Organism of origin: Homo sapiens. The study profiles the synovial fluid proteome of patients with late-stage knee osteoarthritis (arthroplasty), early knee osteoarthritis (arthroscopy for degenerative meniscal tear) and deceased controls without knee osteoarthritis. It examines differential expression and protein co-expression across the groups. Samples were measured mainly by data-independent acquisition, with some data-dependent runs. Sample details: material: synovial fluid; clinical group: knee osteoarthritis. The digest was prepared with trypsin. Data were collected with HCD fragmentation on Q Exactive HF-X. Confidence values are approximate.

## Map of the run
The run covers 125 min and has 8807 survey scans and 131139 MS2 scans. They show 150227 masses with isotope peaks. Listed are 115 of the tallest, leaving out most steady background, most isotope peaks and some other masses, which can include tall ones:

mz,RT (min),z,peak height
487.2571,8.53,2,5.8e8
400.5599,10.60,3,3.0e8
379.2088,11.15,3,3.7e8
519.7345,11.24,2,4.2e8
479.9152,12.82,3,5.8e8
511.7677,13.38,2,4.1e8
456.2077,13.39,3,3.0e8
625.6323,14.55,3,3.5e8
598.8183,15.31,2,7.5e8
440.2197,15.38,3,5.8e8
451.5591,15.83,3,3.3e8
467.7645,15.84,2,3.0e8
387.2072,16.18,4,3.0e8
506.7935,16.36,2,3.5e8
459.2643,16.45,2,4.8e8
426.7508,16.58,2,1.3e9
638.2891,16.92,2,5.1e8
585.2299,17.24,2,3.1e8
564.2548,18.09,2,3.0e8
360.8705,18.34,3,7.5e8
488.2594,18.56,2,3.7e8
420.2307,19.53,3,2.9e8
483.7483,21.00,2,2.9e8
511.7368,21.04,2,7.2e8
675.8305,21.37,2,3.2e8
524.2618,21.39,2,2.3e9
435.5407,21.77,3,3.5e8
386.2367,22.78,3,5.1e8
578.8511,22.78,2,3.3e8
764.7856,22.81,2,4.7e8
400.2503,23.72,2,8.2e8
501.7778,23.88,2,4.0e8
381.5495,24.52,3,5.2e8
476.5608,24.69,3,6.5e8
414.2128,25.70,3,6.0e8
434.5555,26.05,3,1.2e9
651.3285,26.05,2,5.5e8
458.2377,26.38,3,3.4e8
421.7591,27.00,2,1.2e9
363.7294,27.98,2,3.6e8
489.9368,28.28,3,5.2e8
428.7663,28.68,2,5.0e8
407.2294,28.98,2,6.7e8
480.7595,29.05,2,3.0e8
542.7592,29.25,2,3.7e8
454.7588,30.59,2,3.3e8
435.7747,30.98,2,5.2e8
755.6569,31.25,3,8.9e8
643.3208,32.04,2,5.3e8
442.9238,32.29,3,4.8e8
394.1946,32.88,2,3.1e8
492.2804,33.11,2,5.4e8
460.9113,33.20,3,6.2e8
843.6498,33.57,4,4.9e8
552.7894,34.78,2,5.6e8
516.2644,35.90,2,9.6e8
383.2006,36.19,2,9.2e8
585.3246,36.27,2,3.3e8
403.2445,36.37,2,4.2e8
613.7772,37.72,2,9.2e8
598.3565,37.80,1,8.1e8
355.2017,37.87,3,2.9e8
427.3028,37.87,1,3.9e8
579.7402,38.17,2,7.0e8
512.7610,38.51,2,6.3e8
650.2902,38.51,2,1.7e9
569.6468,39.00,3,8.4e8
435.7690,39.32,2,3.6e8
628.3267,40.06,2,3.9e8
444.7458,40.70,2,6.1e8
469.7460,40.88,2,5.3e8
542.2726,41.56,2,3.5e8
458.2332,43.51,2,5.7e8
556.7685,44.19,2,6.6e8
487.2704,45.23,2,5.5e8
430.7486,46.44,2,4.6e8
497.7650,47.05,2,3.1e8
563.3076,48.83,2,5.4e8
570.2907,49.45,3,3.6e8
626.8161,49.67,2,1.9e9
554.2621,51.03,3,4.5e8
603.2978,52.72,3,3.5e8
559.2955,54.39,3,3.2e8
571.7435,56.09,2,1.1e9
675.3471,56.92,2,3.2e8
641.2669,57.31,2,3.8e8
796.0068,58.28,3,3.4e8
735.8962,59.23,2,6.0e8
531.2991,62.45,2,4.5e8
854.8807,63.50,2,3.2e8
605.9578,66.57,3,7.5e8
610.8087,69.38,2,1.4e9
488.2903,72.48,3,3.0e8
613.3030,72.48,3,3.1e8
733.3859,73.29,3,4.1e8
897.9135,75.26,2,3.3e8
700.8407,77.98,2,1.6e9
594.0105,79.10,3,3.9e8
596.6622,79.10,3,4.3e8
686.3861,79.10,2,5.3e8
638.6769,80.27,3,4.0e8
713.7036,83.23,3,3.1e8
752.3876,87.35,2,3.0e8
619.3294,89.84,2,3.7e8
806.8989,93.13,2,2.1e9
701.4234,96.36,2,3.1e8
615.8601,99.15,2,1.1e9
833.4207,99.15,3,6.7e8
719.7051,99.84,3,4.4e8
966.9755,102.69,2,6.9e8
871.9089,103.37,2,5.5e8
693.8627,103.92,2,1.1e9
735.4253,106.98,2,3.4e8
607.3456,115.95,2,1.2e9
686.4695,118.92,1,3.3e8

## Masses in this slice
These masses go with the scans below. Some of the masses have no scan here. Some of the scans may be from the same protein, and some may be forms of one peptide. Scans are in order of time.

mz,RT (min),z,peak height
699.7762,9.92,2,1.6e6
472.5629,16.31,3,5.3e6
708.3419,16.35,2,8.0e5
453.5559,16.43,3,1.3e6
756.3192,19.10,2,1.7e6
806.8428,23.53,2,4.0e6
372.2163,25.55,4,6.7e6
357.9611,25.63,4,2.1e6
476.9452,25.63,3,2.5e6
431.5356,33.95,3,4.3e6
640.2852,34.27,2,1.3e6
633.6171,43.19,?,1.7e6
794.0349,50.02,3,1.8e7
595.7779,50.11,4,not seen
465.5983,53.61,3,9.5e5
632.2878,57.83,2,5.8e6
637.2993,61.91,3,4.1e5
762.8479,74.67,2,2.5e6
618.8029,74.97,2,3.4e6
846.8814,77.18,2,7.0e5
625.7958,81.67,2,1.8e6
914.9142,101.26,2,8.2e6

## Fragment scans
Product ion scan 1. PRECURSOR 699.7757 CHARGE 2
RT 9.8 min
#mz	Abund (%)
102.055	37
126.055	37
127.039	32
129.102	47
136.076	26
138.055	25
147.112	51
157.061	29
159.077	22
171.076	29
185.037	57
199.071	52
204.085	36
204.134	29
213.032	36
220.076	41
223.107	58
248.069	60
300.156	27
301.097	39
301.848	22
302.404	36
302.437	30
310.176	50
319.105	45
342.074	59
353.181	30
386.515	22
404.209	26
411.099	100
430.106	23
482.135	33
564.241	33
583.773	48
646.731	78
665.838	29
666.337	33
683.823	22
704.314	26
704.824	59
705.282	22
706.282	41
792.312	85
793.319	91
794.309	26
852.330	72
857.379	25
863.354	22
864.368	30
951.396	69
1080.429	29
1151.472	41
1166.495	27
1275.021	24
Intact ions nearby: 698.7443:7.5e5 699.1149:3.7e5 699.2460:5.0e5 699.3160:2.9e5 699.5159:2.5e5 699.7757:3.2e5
Top candidate: C[+57.0215]SAEVC[+57.0215]QC[+57.0215]AEGK, probability 99%
Assignments:
mz,ion
147.112,y1
204.134,y2
404.209,y4
564.241,y5
852.330,y7
951.396,y8
1080.429,y9
1151.472,y10
248.069,b2
319.105,b3
129.102,y1-H2O
301.097,b3-H2O
220.076,a2
300.156,internal-AEV
102.055,imm E

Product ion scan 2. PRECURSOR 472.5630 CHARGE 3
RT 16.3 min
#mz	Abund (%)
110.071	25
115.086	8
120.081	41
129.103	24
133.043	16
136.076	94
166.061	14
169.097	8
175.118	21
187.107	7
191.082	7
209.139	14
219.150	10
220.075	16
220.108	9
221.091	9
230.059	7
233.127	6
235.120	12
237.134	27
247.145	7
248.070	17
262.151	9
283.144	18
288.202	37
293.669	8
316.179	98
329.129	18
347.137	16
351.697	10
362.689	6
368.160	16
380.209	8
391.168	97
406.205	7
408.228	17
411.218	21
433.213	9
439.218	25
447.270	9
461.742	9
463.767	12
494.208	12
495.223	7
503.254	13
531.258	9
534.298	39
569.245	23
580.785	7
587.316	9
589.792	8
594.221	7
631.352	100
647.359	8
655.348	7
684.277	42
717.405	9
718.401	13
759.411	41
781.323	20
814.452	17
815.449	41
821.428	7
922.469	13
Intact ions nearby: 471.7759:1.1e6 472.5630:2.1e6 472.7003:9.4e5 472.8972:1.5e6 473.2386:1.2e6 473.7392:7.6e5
Top candidate: C[+57.0215]SVFYGAPSK[+57.0215]SR, probability 90%
Assignments:
mz,ion
175.118,y1
262.151,y2
447.270,y3
534.298,y4
631.352,y5
316.179,y5++
351.697,y6++
759.411,y7
380.209,y7++
922.469,y8
461.742,y8++
248.070,b2
347.137,b3
494.208,b4
230.059,b2-H2O
329.129,b3-H2O
133.043,a1
220.075,a2
169.097,internal-AP
187.107,internal-SV
219.150,internal-VF-CO
221.091,internal-YG
247.145,internal-VF
368.160,internal-FYG
120.081,imm F
136.076,imm Y

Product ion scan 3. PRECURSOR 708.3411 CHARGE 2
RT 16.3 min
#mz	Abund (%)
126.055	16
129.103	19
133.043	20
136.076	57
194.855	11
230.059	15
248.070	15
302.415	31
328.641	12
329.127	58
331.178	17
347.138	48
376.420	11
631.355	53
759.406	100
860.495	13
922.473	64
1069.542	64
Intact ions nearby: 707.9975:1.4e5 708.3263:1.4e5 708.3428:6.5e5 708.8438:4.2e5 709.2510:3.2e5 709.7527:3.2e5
Top candidate: C[+57.0215]SVFYGAPSK[+57.0215]SR, probability 35%
Assignments:
mz,ion
631.355,y5
759.406,y7
922.473,y8
1069.542,y9
248.070,b2
347.138,b3
230.059,b2-H2O
329.127,b3-H2O
133.043,a1
136.076,imm Y

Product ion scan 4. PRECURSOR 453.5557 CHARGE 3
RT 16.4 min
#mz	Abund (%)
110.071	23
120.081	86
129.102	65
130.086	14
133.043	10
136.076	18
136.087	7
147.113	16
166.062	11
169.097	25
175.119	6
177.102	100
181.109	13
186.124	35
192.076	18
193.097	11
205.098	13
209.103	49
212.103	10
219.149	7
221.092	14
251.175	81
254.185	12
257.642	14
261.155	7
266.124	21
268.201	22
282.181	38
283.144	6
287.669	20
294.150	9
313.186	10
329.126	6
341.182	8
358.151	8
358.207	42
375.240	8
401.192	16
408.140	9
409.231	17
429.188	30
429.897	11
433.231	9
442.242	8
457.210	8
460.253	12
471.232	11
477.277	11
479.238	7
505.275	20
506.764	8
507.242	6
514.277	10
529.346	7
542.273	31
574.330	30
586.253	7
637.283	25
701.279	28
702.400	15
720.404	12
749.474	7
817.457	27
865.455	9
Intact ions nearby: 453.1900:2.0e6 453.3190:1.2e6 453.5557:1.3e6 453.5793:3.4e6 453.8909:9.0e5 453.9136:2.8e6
Compared with scan 2, the neutral mass is about 57.02 Da lighter. Shared peaks include scan 2's y1. Shifted by that mass, divided by the ion's charge: scan 2's y4 to 477.277, y5 to 574.330, y5++ to 287.669, y8 to 865.455, y8++ to 433.231.
Top candidate: C[+57.0215]SVFYGAPSKSR, probability 99%
Assignments:
mz,ion
175.119,y1
477.277,y4
574.330,y5
287.669,y5++
865.455,y8
433.231,y8++
506.764,y9++
460.253,y4-NH3
329.126,b3-H2O
133.043,a1
120.081,imm F
136.076,imm Y

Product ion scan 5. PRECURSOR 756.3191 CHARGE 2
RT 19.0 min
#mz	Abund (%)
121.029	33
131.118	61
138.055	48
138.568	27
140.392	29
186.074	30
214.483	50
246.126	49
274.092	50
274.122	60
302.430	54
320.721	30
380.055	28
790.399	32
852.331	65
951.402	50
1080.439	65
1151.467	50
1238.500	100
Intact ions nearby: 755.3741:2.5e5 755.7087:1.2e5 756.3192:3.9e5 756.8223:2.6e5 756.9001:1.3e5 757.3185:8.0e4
Against scan 1, the neutral mass is about 113.09 Da heavier. Recurring here: scan 1's y7, y8, y9 and y10.
Top candidate: LC[+57.0215]SAEVC[+57.0215]QC[+57.0215]AEGK, probability 90%
Assignments:
mz,ion
852.331,y7
951.402,y8
1080.439,y9
1151.467,y10
1238.500,y11
274.122,b2
246.126,a2

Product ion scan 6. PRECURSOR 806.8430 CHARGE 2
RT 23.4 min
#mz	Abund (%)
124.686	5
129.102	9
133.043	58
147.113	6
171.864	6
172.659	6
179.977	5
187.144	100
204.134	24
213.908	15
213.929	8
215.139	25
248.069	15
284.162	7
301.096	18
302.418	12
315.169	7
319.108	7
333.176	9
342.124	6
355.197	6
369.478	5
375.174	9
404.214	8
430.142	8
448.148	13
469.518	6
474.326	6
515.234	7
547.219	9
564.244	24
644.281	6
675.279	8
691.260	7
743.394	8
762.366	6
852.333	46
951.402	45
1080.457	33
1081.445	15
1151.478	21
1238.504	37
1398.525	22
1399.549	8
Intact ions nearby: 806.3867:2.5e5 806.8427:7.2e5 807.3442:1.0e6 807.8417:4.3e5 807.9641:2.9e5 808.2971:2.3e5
Relative to scan 5, this peptide measures about 101.05 Da heavier. Shared peaks include that scan's y7, y8, y9, y10 and y11. Shifted by that mass: that scan's b2 to 375.174 (b3 here).
Top candidate: TLC[+57.0215]SAEVC[+57.0215]QC[+57.0215]AEGK, probability 99%
Assignments:
mz,ion
147.113,y1
204.134,y2
333.176,y3
404.214,y4
564.244,y5
852.333,y7
951.402,y8
1080.457,y9
1151.478,y10
1238.504,y11
1398.525,y12
215.139,b2
375.174,b3
129.102,y1-H2O
315.169,y3-H2O
547.219,y5-NH3
675.279,y6-NH3
691.260,y12-NH3++
515.234,b5-H2O
644.281,b6-H2O
187.144,a2
248.069,internal-C[+57.0215]S
301.096,internal-C[+57.0215]SA-H2O
319.108,internal-C[+57.0215]SA
448.148,internal-C[+57.0215]SAE
133.043,imm C(cam)

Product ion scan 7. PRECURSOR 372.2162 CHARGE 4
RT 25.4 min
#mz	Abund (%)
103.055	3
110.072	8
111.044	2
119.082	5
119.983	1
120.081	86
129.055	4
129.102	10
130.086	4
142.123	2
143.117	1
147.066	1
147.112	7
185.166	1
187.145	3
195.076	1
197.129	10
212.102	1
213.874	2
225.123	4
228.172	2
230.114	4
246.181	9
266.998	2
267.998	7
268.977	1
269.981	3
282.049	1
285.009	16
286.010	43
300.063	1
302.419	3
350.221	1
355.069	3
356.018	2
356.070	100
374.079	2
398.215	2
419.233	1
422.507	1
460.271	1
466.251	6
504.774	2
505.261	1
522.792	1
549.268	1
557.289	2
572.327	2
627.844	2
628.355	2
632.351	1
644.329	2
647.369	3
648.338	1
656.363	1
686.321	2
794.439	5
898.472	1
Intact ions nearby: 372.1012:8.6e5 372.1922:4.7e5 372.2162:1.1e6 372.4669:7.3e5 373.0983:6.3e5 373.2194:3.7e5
Top candidate: ITQVLHFTK[+57.0215]DVK, probability 65%; else ITQVLHFTKD[+57.0215]VK, probability 5%
Assignments (best match):
mz,ion
147.112,y1
246.181,y2
647.369,y5
794.439,y6
466.251,y7++
522.792,y8++
572.327,y9++
129.102,y1-H2O
130.086,y1-NH3
228.172,y2-H2O
627.844,y10-NH3++
197.129,b2-H2O
187.145,a2
398.215,internal-LHF
549.268,internal-FTK[+57.0215]D
110.072,imm H
120.081,imm F

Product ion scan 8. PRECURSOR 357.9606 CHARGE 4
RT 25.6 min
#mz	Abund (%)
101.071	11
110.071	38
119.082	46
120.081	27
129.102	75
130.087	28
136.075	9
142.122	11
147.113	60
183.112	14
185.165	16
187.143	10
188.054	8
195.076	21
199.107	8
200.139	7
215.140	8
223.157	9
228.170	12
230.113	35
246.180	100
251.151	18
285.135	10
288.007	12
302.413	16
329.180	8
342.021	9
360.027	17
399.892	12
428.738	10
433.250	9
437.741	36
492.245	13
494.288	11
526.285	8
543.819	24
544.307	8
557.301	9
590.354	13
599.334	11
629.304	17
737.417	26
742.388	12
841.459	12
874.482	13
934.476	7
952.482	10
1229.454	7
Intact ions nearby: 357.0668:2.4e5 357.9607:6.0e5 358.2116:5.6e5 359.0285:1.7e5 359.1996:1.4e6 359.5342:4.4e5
Top candidate: ITQVLHFTKDVK, probability 99%
Assignments:
mz,ion
147.113,y1
246.180,y2
590.354,y5
737.417,y6
874.482,y7
437.741,y7++
494.288,y8++
543.819,y9++
215.140,b2
129.102,y1-H2O
130.087,y1-NH3
228.170,y2-H2O
428.738,y7-H2O++
599.334,y10-NH3++
187.143,a2
223.157,internal-LH-CO
230.113,internal-TQ
251.151,internal-LH
285.135,internal-HF
329.180,internal-TQV
492.245,internal-FTKD
101.071,imm Q
110.071,imm H
120.081,imm F

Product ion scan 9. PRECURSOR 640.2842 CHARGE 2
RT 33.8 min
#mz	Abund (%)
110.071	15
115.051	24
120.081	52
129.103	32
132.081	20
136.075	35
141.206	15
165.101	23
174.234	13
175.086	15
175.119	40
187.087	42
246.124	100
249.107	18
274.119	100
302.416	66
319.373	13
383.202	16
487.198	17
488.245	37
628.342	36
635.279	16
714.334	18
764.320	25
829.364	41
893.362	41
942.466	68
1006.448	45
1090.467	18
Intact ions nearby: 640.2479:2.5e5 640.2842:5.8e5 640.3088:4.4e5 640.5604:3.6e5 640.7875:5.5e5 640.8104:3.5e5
Top candidate: SWIEEM[+15.9949]PSER, probability 99%
Assignments:
mz,ion
175.119,y1
488.245,y4
635.279,y5
764.320,y6
893.362,y7
1006.448,y8
274.119,b2
829.364,y7-CH4SO
246.124,a2

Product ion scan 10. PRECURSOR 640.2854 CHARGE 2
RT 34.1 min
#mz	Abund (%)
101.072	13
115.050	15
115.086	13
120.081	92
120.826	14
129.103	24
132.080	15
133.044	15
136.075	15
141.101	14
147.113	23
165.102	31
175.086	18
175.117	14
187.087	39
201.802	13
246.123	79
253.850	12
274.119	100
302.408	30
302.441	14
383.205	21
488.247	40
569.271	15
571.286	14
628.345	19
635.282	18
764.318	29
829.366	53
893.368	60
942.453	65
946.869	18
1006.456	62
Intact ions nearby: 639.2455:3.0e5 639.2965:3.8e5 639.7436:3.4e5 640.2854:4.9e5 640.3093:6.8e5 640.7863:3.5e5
Same precursor as scan 9 and at about the same time. Recurring here: that scan's b2, y1, y4, y5, y6, y7 and y8.
Top candidate: SWIEEM[+15.9949]PSER, probability 99%
Assignments:
mz,ion
175.117,y1
488.247,y4
635.282,y5
764.318,y6
893.368,y7
1006.456,y8
274.119,b2
571.286,y5-CH4SO
829.366,y7-CH4SO
942.453,y8-CH4SO
246.123,a2

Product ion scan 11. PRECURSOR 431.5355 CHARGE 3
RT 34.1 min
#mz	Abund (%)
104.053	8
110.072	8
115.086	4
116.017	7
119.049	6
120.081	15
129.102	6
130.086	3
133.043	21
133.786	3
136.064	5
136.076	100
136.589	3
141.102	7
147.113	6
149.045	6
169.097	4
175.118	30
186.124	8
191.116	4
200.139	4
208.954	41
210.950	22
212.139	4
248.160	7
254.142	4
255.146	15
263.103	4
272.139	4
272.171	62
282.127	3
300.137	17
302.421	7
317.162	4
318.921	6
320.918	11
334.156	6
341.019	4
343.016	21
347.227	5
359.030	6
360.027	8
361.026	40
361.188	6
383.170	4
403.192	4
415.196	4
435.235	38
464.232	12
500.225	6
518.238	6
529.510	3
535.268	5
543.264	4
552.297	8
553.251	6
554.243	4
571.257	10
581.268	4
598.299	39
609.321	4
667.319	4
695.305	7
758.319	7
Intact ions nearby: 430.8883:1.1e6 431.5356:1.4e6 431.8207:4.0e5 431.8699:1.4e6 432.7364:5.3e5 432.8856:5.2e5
Top candidate: MK[+57.0215]FAC[+57.0215]YYPR, probability 45%; else [+57.0215]-MKFAC[+57.0215]YYPR, probability 20%; else M[+57.0215]KFAC[+57.0215]YYPR, probability 5%
Assignments (best match):
mz,ion
175.118,y1
272.171,y2
136.589,y2++
435.235,y3
598.299,y4
758.319,y5
581.268,y8++
317.162,b2
464.232,b3
535.268,b4
695.305,b5
255.146,y2-NH3
300.137,b2-NH3
518.238,b4-NH3
104.053,imm M
120.081,imm F
133.043,imm C(cam)
136.076,imm Y

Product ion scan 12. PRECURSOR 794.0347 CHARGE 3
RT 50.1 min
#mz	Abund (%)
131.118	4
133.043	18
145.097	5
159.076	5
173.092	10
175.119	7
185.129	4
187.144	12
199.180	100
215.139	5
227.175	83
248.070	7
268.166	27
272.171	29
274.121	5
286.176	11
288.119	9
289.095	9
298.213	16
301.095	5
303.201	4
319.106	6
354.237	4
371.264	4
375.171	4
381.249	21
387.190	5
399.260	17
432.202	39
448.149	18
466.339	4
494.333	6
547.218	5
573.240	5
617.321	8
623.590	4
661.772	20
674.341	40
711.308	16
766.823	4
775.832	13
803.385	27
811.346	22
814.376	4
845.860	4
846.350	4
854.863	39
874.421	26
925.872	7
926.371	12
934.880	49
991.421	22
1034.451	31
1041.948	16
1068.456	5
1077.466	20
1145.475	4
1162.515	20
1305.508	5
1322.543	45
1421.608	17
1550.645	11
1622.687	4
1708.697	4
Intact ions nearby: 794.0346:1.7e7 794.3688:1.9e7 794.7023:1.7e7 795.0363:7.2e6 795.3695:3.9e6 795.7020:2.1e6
Top candidate: LLATLC[+57.0215]SAEVC[+57.0215]QC[+57.0215]AEGK[+57.0215]C[+57.0215]PR, probability 90%
Assignments:
mz,ion
175.119,y1
272.171,y2
432.202,y3
617.321,y4
674.341,y5
803.385,y6
874.421,y7
1034.451,y8
1162.515,y9
1322.543,y10
661.772,y10++
1421.608,y11
711.308,y11++
1550.645,y12
775.832,y12++
811.346,y13++
854.863,y14++
934.880,y15++
991.421,y16++
1041.948,y17++
1077.466,y18++
227.175,b2
298.213,b3
399.260,b4
1145.475,y9-NH3
573.240,y9-NH3++
1305.508,y10-NH3
766.823,y12-H2O++
845.860,y14-H2O++
846.350,y14-NH3++
925.872,y15-H2O++
926.371,y15-NH3++
1068.456,y18-H2O++
381.249,b4-H2O
494.333,b5-H2O
199.180,a2
371.264,a4
145.097,internal-AT-CO
159.076,internal-SA
173.092,internal-AT
185.129,internal-LA
187.144,internal-TL-CO
215.139,internal-TL
248.070,internal-C[+57.0215]S
268.166,internal-LAT-H2O
274.121,internal-LC[+57.0215]
286.176,internal-LAT
288.119,internal-SAE
289.095,internal-C[+57.0215]Q
301.095,internal-C[+57.0215]SA-H2O
319.106,internal-C[+57.0215]SA
375.171,internal-TLC[+57.0215]
387.190,internal-SAEV
448.149,internal-C[+57.0215]SAE
133.043,imm C(cam)

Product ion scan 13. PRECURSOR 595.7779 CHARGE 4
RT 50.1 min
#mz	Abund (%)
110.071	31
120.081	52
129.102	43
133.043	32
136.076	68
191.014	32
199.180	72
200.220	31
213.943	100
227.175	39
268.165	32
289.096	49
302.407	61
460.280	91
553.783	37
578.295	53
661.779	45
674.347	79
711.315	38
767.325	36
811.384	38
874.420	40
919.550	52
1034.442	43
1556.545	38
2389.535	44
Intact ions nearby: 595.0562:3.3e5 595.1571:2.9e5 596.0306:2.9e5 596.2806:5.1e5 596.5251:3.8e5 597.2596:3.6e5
Top candidate: LLATLC[+57.0215]SAEVC[+57.0215]QC[+57.0215]AEGK[+57.0215]C[+57.0215]PR, probability 35%
Assignments:
mz,ion
674.347,y5
874.420,y7
1034.442,y8
661.779,y10++
711.315,y11++
227.175,b2
767.325,y12-NH3++
199.180,a2
133.043,imm C(cam)

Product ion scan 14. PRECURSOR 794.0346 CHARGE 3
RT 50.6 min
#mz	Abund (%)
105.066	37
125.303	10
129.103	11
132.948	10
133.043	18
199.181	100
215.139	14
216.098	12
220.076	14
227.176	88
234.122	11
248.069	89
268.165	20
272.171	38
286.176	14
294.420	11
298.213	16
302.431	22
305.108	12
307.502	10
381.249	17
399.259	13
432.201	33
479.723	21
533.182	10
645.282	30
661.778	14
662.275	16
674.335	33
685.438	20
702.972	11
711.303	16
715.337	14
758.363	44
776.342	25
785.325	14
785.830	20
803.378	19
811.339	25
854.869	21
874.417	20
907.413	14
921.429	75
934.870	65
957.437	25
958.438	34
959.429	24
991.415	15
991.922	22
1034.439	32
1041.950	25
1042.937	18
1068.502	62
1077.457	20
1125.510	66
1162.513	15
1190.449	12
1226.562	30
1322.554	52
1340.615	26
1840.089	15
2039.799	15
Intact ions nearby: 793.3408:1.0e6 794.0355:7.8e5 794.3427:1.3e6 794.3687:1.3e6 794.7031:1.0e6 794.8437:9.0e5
The same precursor as scan 12. The peaks in common include that scan's y10++, y11++, y13++, y14++, y15++, y16++, y17++ and y18++.
Top candidate: LLATLC[+57.0215]SAEVC[+57.0215]QC[+57.0215]AEGK[+57.0215]C[+57.0215]PR, probability 75%
Assignments:
mz,ion
272.171,y2
432.201,y3
674.335,y5
803.378,y6
874.417,y7
1034.439,y8
1162.513,y9
1322.554,y10
661.778,y10++
711.303,y11++
811.339,y13++
854.869,y14++
934.870,y15++
991.415,y16++
1041.950,y17++
1077.457,y18++
227.176,b2
298.213,b3
399.259,b4
1125.510,y19-NH3++
381.249,b4-H2O
199.181,a2
215.139,internal-TL
220.076,internal-C[+57.0215]S-CO
248.069,internal-C[+57.0215]S
268.165,internal-LAT-H2O
286.176,internal-LAT
133.043,imm C(cam)
662.275,y10++ isotope
991.922,y16++ isotope

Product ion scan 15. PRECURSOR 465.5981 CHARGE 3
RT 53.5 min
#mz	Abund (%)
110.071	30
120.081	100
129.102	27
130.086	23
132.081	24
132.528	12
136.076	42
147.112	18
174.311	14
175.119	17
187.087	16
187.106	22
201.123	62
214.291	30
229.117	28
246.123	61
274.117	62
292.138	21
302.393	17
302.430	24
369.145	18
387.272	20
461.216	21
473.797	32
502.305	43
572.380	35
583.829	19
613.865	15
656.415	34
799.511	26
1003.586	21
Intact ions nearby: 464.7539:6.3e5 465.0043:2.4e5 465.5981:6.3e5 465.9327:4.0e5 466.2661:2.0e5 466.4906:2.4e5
Top candidate: VEYGFQVK[+57.0215]VLR, probability 90%
Assignments:
mz,ion
175.119,y1
387.272,y3
572.380,y4
799.511,y6
473.797,y7++
1003.586,y8
502.305,y8++
583.829,y9++
229.117,b2
201.123,a2
120.081,imm F
136.076,imm Y

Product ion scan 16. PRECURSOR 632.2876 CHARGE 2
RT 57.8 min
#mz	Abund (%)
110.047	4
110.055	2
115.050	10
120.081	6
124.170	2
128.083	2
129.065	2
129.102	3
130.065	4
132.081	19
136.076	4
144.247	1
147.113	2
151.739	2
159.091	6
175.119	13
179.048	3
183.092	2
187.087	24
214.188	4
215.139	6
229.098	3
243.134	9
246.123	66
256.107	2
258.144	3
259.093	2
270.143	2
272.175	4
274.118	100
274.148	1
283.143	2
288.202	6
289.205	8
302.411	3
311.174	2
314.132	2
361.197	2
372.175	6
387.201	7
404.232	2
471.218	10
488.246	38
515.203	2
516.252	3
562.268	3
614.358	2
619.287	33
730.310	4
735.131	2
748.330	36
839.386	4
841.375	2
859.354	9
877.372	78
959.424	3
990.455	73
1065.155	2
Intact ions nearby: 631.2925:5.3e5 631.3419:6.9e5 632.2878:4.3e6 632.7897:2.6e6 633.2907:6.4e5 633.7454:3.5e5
Relative to scan 9, the neutral mass is about 15.99 Da lighter. The peaks in common include scan 9's b2, y1 and y4. Shifted by that mass: that scan's y5 to 619.287, y6 to 748.330, y7 to 877.372, y8 to 990.455.
Top candidate: SWIEEMPSER, probability 99%
Assignments:
mz,ion
175.119,y1
488.246,y4
619.287,y5
748.330,y6
877.372,y7
990.455,y8
274.118,b2
387.201,b3
471.218,y4-NH3
859.354,y7-H2O
256.107,b2-H2O
246.123,a2
215.139,internal-IE-CO
243.134,internal-IE
259.093,internal-EE
314.132,internal-PSE
372.175,internal-IEE
159.091,imm W

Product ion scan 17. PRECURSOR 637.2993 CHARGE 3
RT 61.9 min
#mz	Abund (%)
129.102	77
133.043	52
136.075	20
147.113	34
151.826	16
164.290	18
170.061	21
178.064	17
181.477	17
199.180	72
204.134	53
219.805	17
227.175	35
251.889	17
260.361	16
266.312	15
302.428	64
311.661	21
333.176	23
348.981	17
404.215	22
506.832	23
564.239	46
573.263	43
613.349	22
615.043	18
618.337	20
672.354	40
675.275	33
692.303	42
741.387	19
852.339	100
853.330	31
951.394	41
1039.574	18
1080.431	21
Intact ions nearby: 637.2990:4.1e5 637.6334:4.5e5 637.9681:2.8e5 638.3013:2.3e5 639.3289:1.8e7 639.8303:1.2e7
Compared with scan 6, this peptide measures about 297.20 Da heavier. Shared peaks include scan 6's y1, y2, y3, y4, y5, y7 and y8.
Top candidate: LLATLC[+57.0215]SAEVC[+57.0215]QC[+57.0215]AEGK, probability 99%
Assignments:
mz,ion
147.113,y1
204.134,y2
333.176,y3
404.215,y4
564.239,y5
692.303,y6
852.339,y7
951.394,y8
1080.431,y9
227.175,b2
129.102,y1-H2O
675.275,y6-NH3
741.387,b7-H2O
199.180,a2
133.043,imm C(cam)

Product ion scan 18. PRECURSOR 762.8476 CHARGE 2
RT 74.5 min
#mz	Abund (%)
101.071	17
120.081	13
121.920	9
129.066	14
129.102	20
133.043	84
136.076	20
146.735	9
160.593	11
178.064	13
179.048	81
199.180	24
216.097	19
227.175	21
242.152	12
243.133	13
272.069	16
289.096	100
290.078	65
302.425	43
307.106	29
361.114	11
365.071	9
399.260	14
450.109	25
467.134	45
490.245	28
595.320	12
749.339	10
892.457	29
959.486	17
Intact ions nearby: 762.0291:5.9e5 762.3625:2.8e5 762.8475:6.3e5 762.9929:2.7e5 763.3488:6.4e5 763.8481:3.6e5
Against scan 17, the neutral mass is about 385.20 Da lighter. The peaks in common include that scan's b2. Shifted by that mass: that scan's y5 to 179.048 (y1 here), y6 to 307.106 (y2 here), y7 to 467.134 (y3 here).
Top candidate: LLATLC[+57.0215]SAEVC[+57.0215]QC[+57.0215], probability 99%
Assignments:
mz,ion
179.048,y1
307.106,y2
467.134,y3
227.175,b2
399.260,b4
959.486,b9
289.096,y2-H2O
290.078,y2-NH3
450.109,y3-NH3
199.180,a2
101.071,imm Q
133.043,imm C(cam)

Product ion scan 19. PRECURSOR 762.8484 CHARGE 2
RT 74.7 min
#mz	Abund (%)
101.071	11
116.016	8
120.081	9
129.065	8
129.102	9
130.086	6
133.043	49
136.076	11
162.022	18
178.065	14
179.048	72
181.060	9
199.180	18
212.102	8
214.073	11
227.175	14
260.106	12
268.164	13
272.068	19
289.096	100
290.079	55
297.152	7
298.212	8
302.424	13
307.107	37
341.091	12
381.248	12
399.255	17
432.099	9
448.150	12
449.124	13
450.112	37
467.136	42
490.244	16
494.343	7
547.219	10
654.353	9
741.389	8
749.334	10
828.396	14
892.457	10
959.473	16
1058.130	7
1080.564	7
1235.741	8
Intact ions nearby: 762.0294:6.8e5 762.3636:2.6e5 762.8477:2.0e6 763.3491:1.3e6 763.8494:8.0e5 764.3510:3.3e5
The same precursor as scan 18 and at about the same time. Shared peaks include scan 18's b2, b4, y1, y2 and y3.
Top candidate: LLATLC[+57.0215]SAEVC[+57.0215]QC[+57.0215], probability 99%
Assignments:
mz,ion
179.048,y1
307.107,y2
467.136,y3
227.175,b2
298.212,b3
399.255,b4
289.096,y2-H2O
290.079,y2-NH3
449.124,y3-H2O
450.112,y3-NH3
381.248,b4-H2O
741.389,b7-H2O
199.180,a2
260.106,internal-VC[+57.0215]
448.150,internal-C[+57.0215]SAE
101.071,imm Q
133.043,imm C(cam)

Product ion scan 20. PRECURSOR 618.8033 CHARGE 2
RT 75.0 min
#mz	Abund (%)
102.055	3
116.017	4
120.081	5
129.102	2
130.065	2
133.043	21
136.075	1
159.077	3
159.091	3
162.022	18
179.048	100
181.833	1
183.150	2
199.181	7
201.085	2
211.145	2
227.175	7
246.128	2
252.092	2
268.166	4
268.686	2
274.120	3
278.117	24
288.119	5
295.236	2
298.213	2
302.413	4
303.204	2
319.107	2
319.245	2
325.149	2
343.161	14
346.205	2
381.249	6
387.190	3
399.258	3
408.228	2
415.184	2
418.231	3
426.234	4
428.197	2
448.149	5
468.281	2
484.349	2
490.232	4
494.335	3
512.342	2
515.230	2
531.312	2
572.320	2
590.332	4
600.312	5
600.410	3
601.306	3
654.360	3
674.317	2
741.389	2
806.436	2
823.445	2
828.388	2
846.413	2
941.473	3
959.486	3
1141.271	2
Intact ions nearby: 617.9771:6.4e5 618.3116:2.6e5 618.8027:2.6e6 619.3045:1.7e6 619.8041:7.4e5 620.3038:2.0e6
Relative to scan 18, this peptide measures about 288.09 Da lighter. The peaks in common include that scan's b2, b4, b9 and y1.
Top candidate: LLATLC[+57.0215]SAEVC[+57.0215], probability 99%
Assignments:
mz,ion
179.048,y1
278.117,y2
227.175,b2
298.213,b3
399.258,b4
512.342,b5
959.486,b9
381.249,b4-H2O
494.335,b5-H2O
654.360,b6-H2O
741.389,b7-H2O
941.473,b9-H2O
199.181,a2
484.349,a5
159.077,internal-SA
201.085,internal-AE
246.128,internal-LC[+57.0215]-CO
274.120,internal-LC[+57.0215]
288.119,internal-SAE
319.107,internal-C[+57.0215]SA
387.190,internal-SAEV
448.149,internal-C[+57.0215]SAE
102.055,imm E
133.043,imm C(cam)

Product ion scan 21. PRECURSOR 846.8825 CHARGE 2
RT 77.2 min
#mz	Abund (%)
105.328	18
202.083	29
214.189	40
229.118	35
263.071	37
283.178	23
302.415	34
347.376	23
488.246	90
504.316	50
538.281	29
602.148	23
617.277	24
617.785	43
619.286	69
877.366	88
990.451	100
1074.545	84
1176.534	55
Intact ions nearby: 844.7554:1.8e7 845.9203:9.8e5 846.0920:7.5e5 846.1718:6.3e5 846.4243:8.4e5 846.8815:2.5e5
Against scan 16, the neutral mass is about 429.19 Da heavier. Recurring here: scan 16's y4, y5, y7 and y8.
Top candidate: LDSNSWIEEMPSER, probability 90%
Assignments:
mz,ion
488.246,y4
619.286,y5
877.366,y7
990.451,y8
1176.534,y9
229.118,b2
202.083,internal-SN

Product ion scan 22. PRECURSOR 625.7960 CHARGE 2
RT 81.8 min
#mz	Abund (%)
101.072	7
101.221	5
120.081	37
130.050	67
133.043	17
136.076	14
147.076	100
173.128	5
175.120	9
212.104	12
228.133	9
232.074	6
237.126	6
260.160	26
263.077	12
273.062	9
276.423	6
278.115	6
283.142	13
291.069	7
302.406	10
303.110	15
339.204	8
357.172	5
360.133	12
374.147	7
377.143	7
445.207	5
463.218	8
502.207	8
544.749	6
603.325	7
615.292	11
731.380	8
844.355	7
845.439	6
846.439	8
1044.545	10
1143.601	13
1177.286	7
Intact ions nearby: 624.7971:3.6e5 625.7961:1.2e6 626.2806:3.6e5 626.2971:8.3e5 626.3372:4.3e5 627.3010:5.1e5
Top candidate: AAC[+57.0215]AQLNDFLQ, probability 99%
Assignments:
mz,ion
147.076,y1
260.160,y2
303.110,b3
374.147,b4
502.207,b5
615.292,b6
844.355,b8
130.050,y1-NH3
731.380,y6-H2O
228.133,internal-LN
232.074,internal-AC[+57.0215]
360.133,internal-C[+57.0215]AQ
377.143,internal-NDF
101.072,imm Q
120.081,imm F
133.043,imm C(cam)

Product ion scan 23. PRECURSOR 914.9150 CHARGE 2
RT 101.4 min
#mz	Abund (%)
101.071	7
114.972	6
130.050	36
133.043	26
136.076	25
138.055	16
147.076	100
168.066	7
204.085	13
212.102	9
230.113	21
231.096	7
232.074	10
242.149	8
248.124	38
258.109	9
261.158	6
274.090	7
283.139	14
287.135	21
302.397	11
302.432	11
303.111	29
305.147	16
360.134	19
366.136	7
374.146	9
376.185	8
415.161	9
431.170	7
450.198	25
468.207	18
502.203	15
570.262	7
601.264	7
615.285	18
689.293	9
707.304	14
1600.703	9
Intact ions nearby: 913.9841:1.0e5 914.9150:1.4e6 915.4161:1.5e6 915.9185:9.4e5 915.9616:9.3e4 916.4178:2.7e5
Relative to scan 22, this peptide measures about 578.24 Da heavier. Shared peaks include scan 22's b3, b4, b5, b6 and y1.
Top candidate: AAC[+57.0215]AQLNDFLQEYGTQ, probability 99%
Assignments:
mz,ion
147.076,y1
248.124,y2
305.147,y3
468.207,y4
303.111,b3
374.146,b4
502.203,b5
615.285,b6
130.050,y1-NH3
230.113,y2-H2O
231.096,y2-NH3
287.135,y3-H2O
450.198,y4-H2O
707.304,y6-H2O
232.074,internal-AC[+57.0215]
242.149,internal-QL
258.109,internal-QE
261.158,internal-FL
360.134,internal-C[+57.0215]AQ
376.185,internal-DFL
431.170,internal-AC[+57.0215]AQ
101.071,imm Q
133.043,imm C(cam)
136.076,imm Y

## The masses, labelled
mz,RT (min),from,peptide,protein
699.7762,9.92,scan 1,C[+57.0215]SAEVC[+57.0215]QC[+57.0215]AEGK,C4B (or a close relative)
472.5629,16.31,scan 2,C[+57.0215]SVFYGAPSK[+57.0215]SR,C4B (or a close relative)
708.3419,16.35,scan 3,C[+57.0215]SVFYGAPSK[+57.0215]SR (only a guess),"C4B (or a close relative), if the peptide is right"
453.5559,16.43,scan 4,C[+57.0215]SVFYGAPSKSR,C4B (or a close relative)
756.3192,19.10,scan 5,LC[+57.0215]SAEVC[+57.0215]QC[+57.0215]AEGK,C4B (or a close relative)
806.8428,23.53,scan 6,TLC[+57.0215]SAEVC[+57.0215]QC[+57.0215]AEGK,C4B (or a close relative)
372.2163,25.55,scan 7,ITQVLHFTK[+57.0215]DVK (uncertain),"C4B (or a close relative), if the peptide is right"
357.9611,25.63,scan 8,ITQVLHFTKDVK,C4B (or a close relative)
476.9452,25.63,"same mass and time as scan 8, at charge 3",ITQVLHFTKDVK,C4B (or a close relative)
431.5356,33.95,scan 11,MK[+57.0215]FAC[+57.0215]YYPR (only a guess),"C4B (or a close relative), if the peptide is right"
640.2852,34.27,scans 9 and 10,SWIEEM[+15.9949]PSER,C4B (or a close relative)
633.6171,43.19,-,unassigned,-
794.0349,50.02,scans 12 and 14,LLATLC[+57.0215]SAEVC[+57.0215]QC[+57.0215]AEGK[+57.0215]C[+57.0215]PR,C4B (or a close relative)
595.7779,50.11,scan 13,LLATLC[+57.0215]SAEVC[+57.0215]QC[+57.0215]AEGK[+57.0215]C[+57.0215]PR (only a guess),"C4B (or a close relative), if the peptide is right"
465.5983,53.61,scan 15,VEYGFQVK[+57.0215]VLR,C4B (or a close relative)
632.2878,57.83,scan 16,SWIEEMPSER,C4B (or a close relative)
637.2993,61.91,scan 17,LLATLC[+57.0215]SAEVC[+57.0215]QC[+57.0215]AEGK,C4B (or a close relative)
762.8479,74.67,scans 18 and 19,LLATLC[+57.0215]SAEVC[+57.0215]QC[+57.0215],C4B (or a close relative)
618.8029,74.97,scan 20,LLATLC[+57.0215]SAEVC[+57.0215],C4B (or a close relative)
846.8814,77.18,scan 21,LDSNSWIEEMPSER,C4B (or a close relative)
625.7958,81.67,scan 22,AAC[+57.0215]AQLNDFLQ,C4B (or a close relative)
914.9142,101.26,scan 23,AAC[+57.0215]AQLNDFLQEYGTQ,C4B (or a close relative)

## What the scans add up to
- Scans 1, 2, 4, 5, 6, 8, 9, 10, 12, 15, 16, 17, 18, 19, 20, 21, 22 and 23: 14 peptides of Complement C4-B (C4B, P0C0L5). These scans cover residues 1566-1597, 1623-1633, 1647-1658, 1703-1716 and 1725-1740 of its 1744 residues. Each could also come from a close relative. Scans 3, 7, 11, 13 and 14 may belong here too.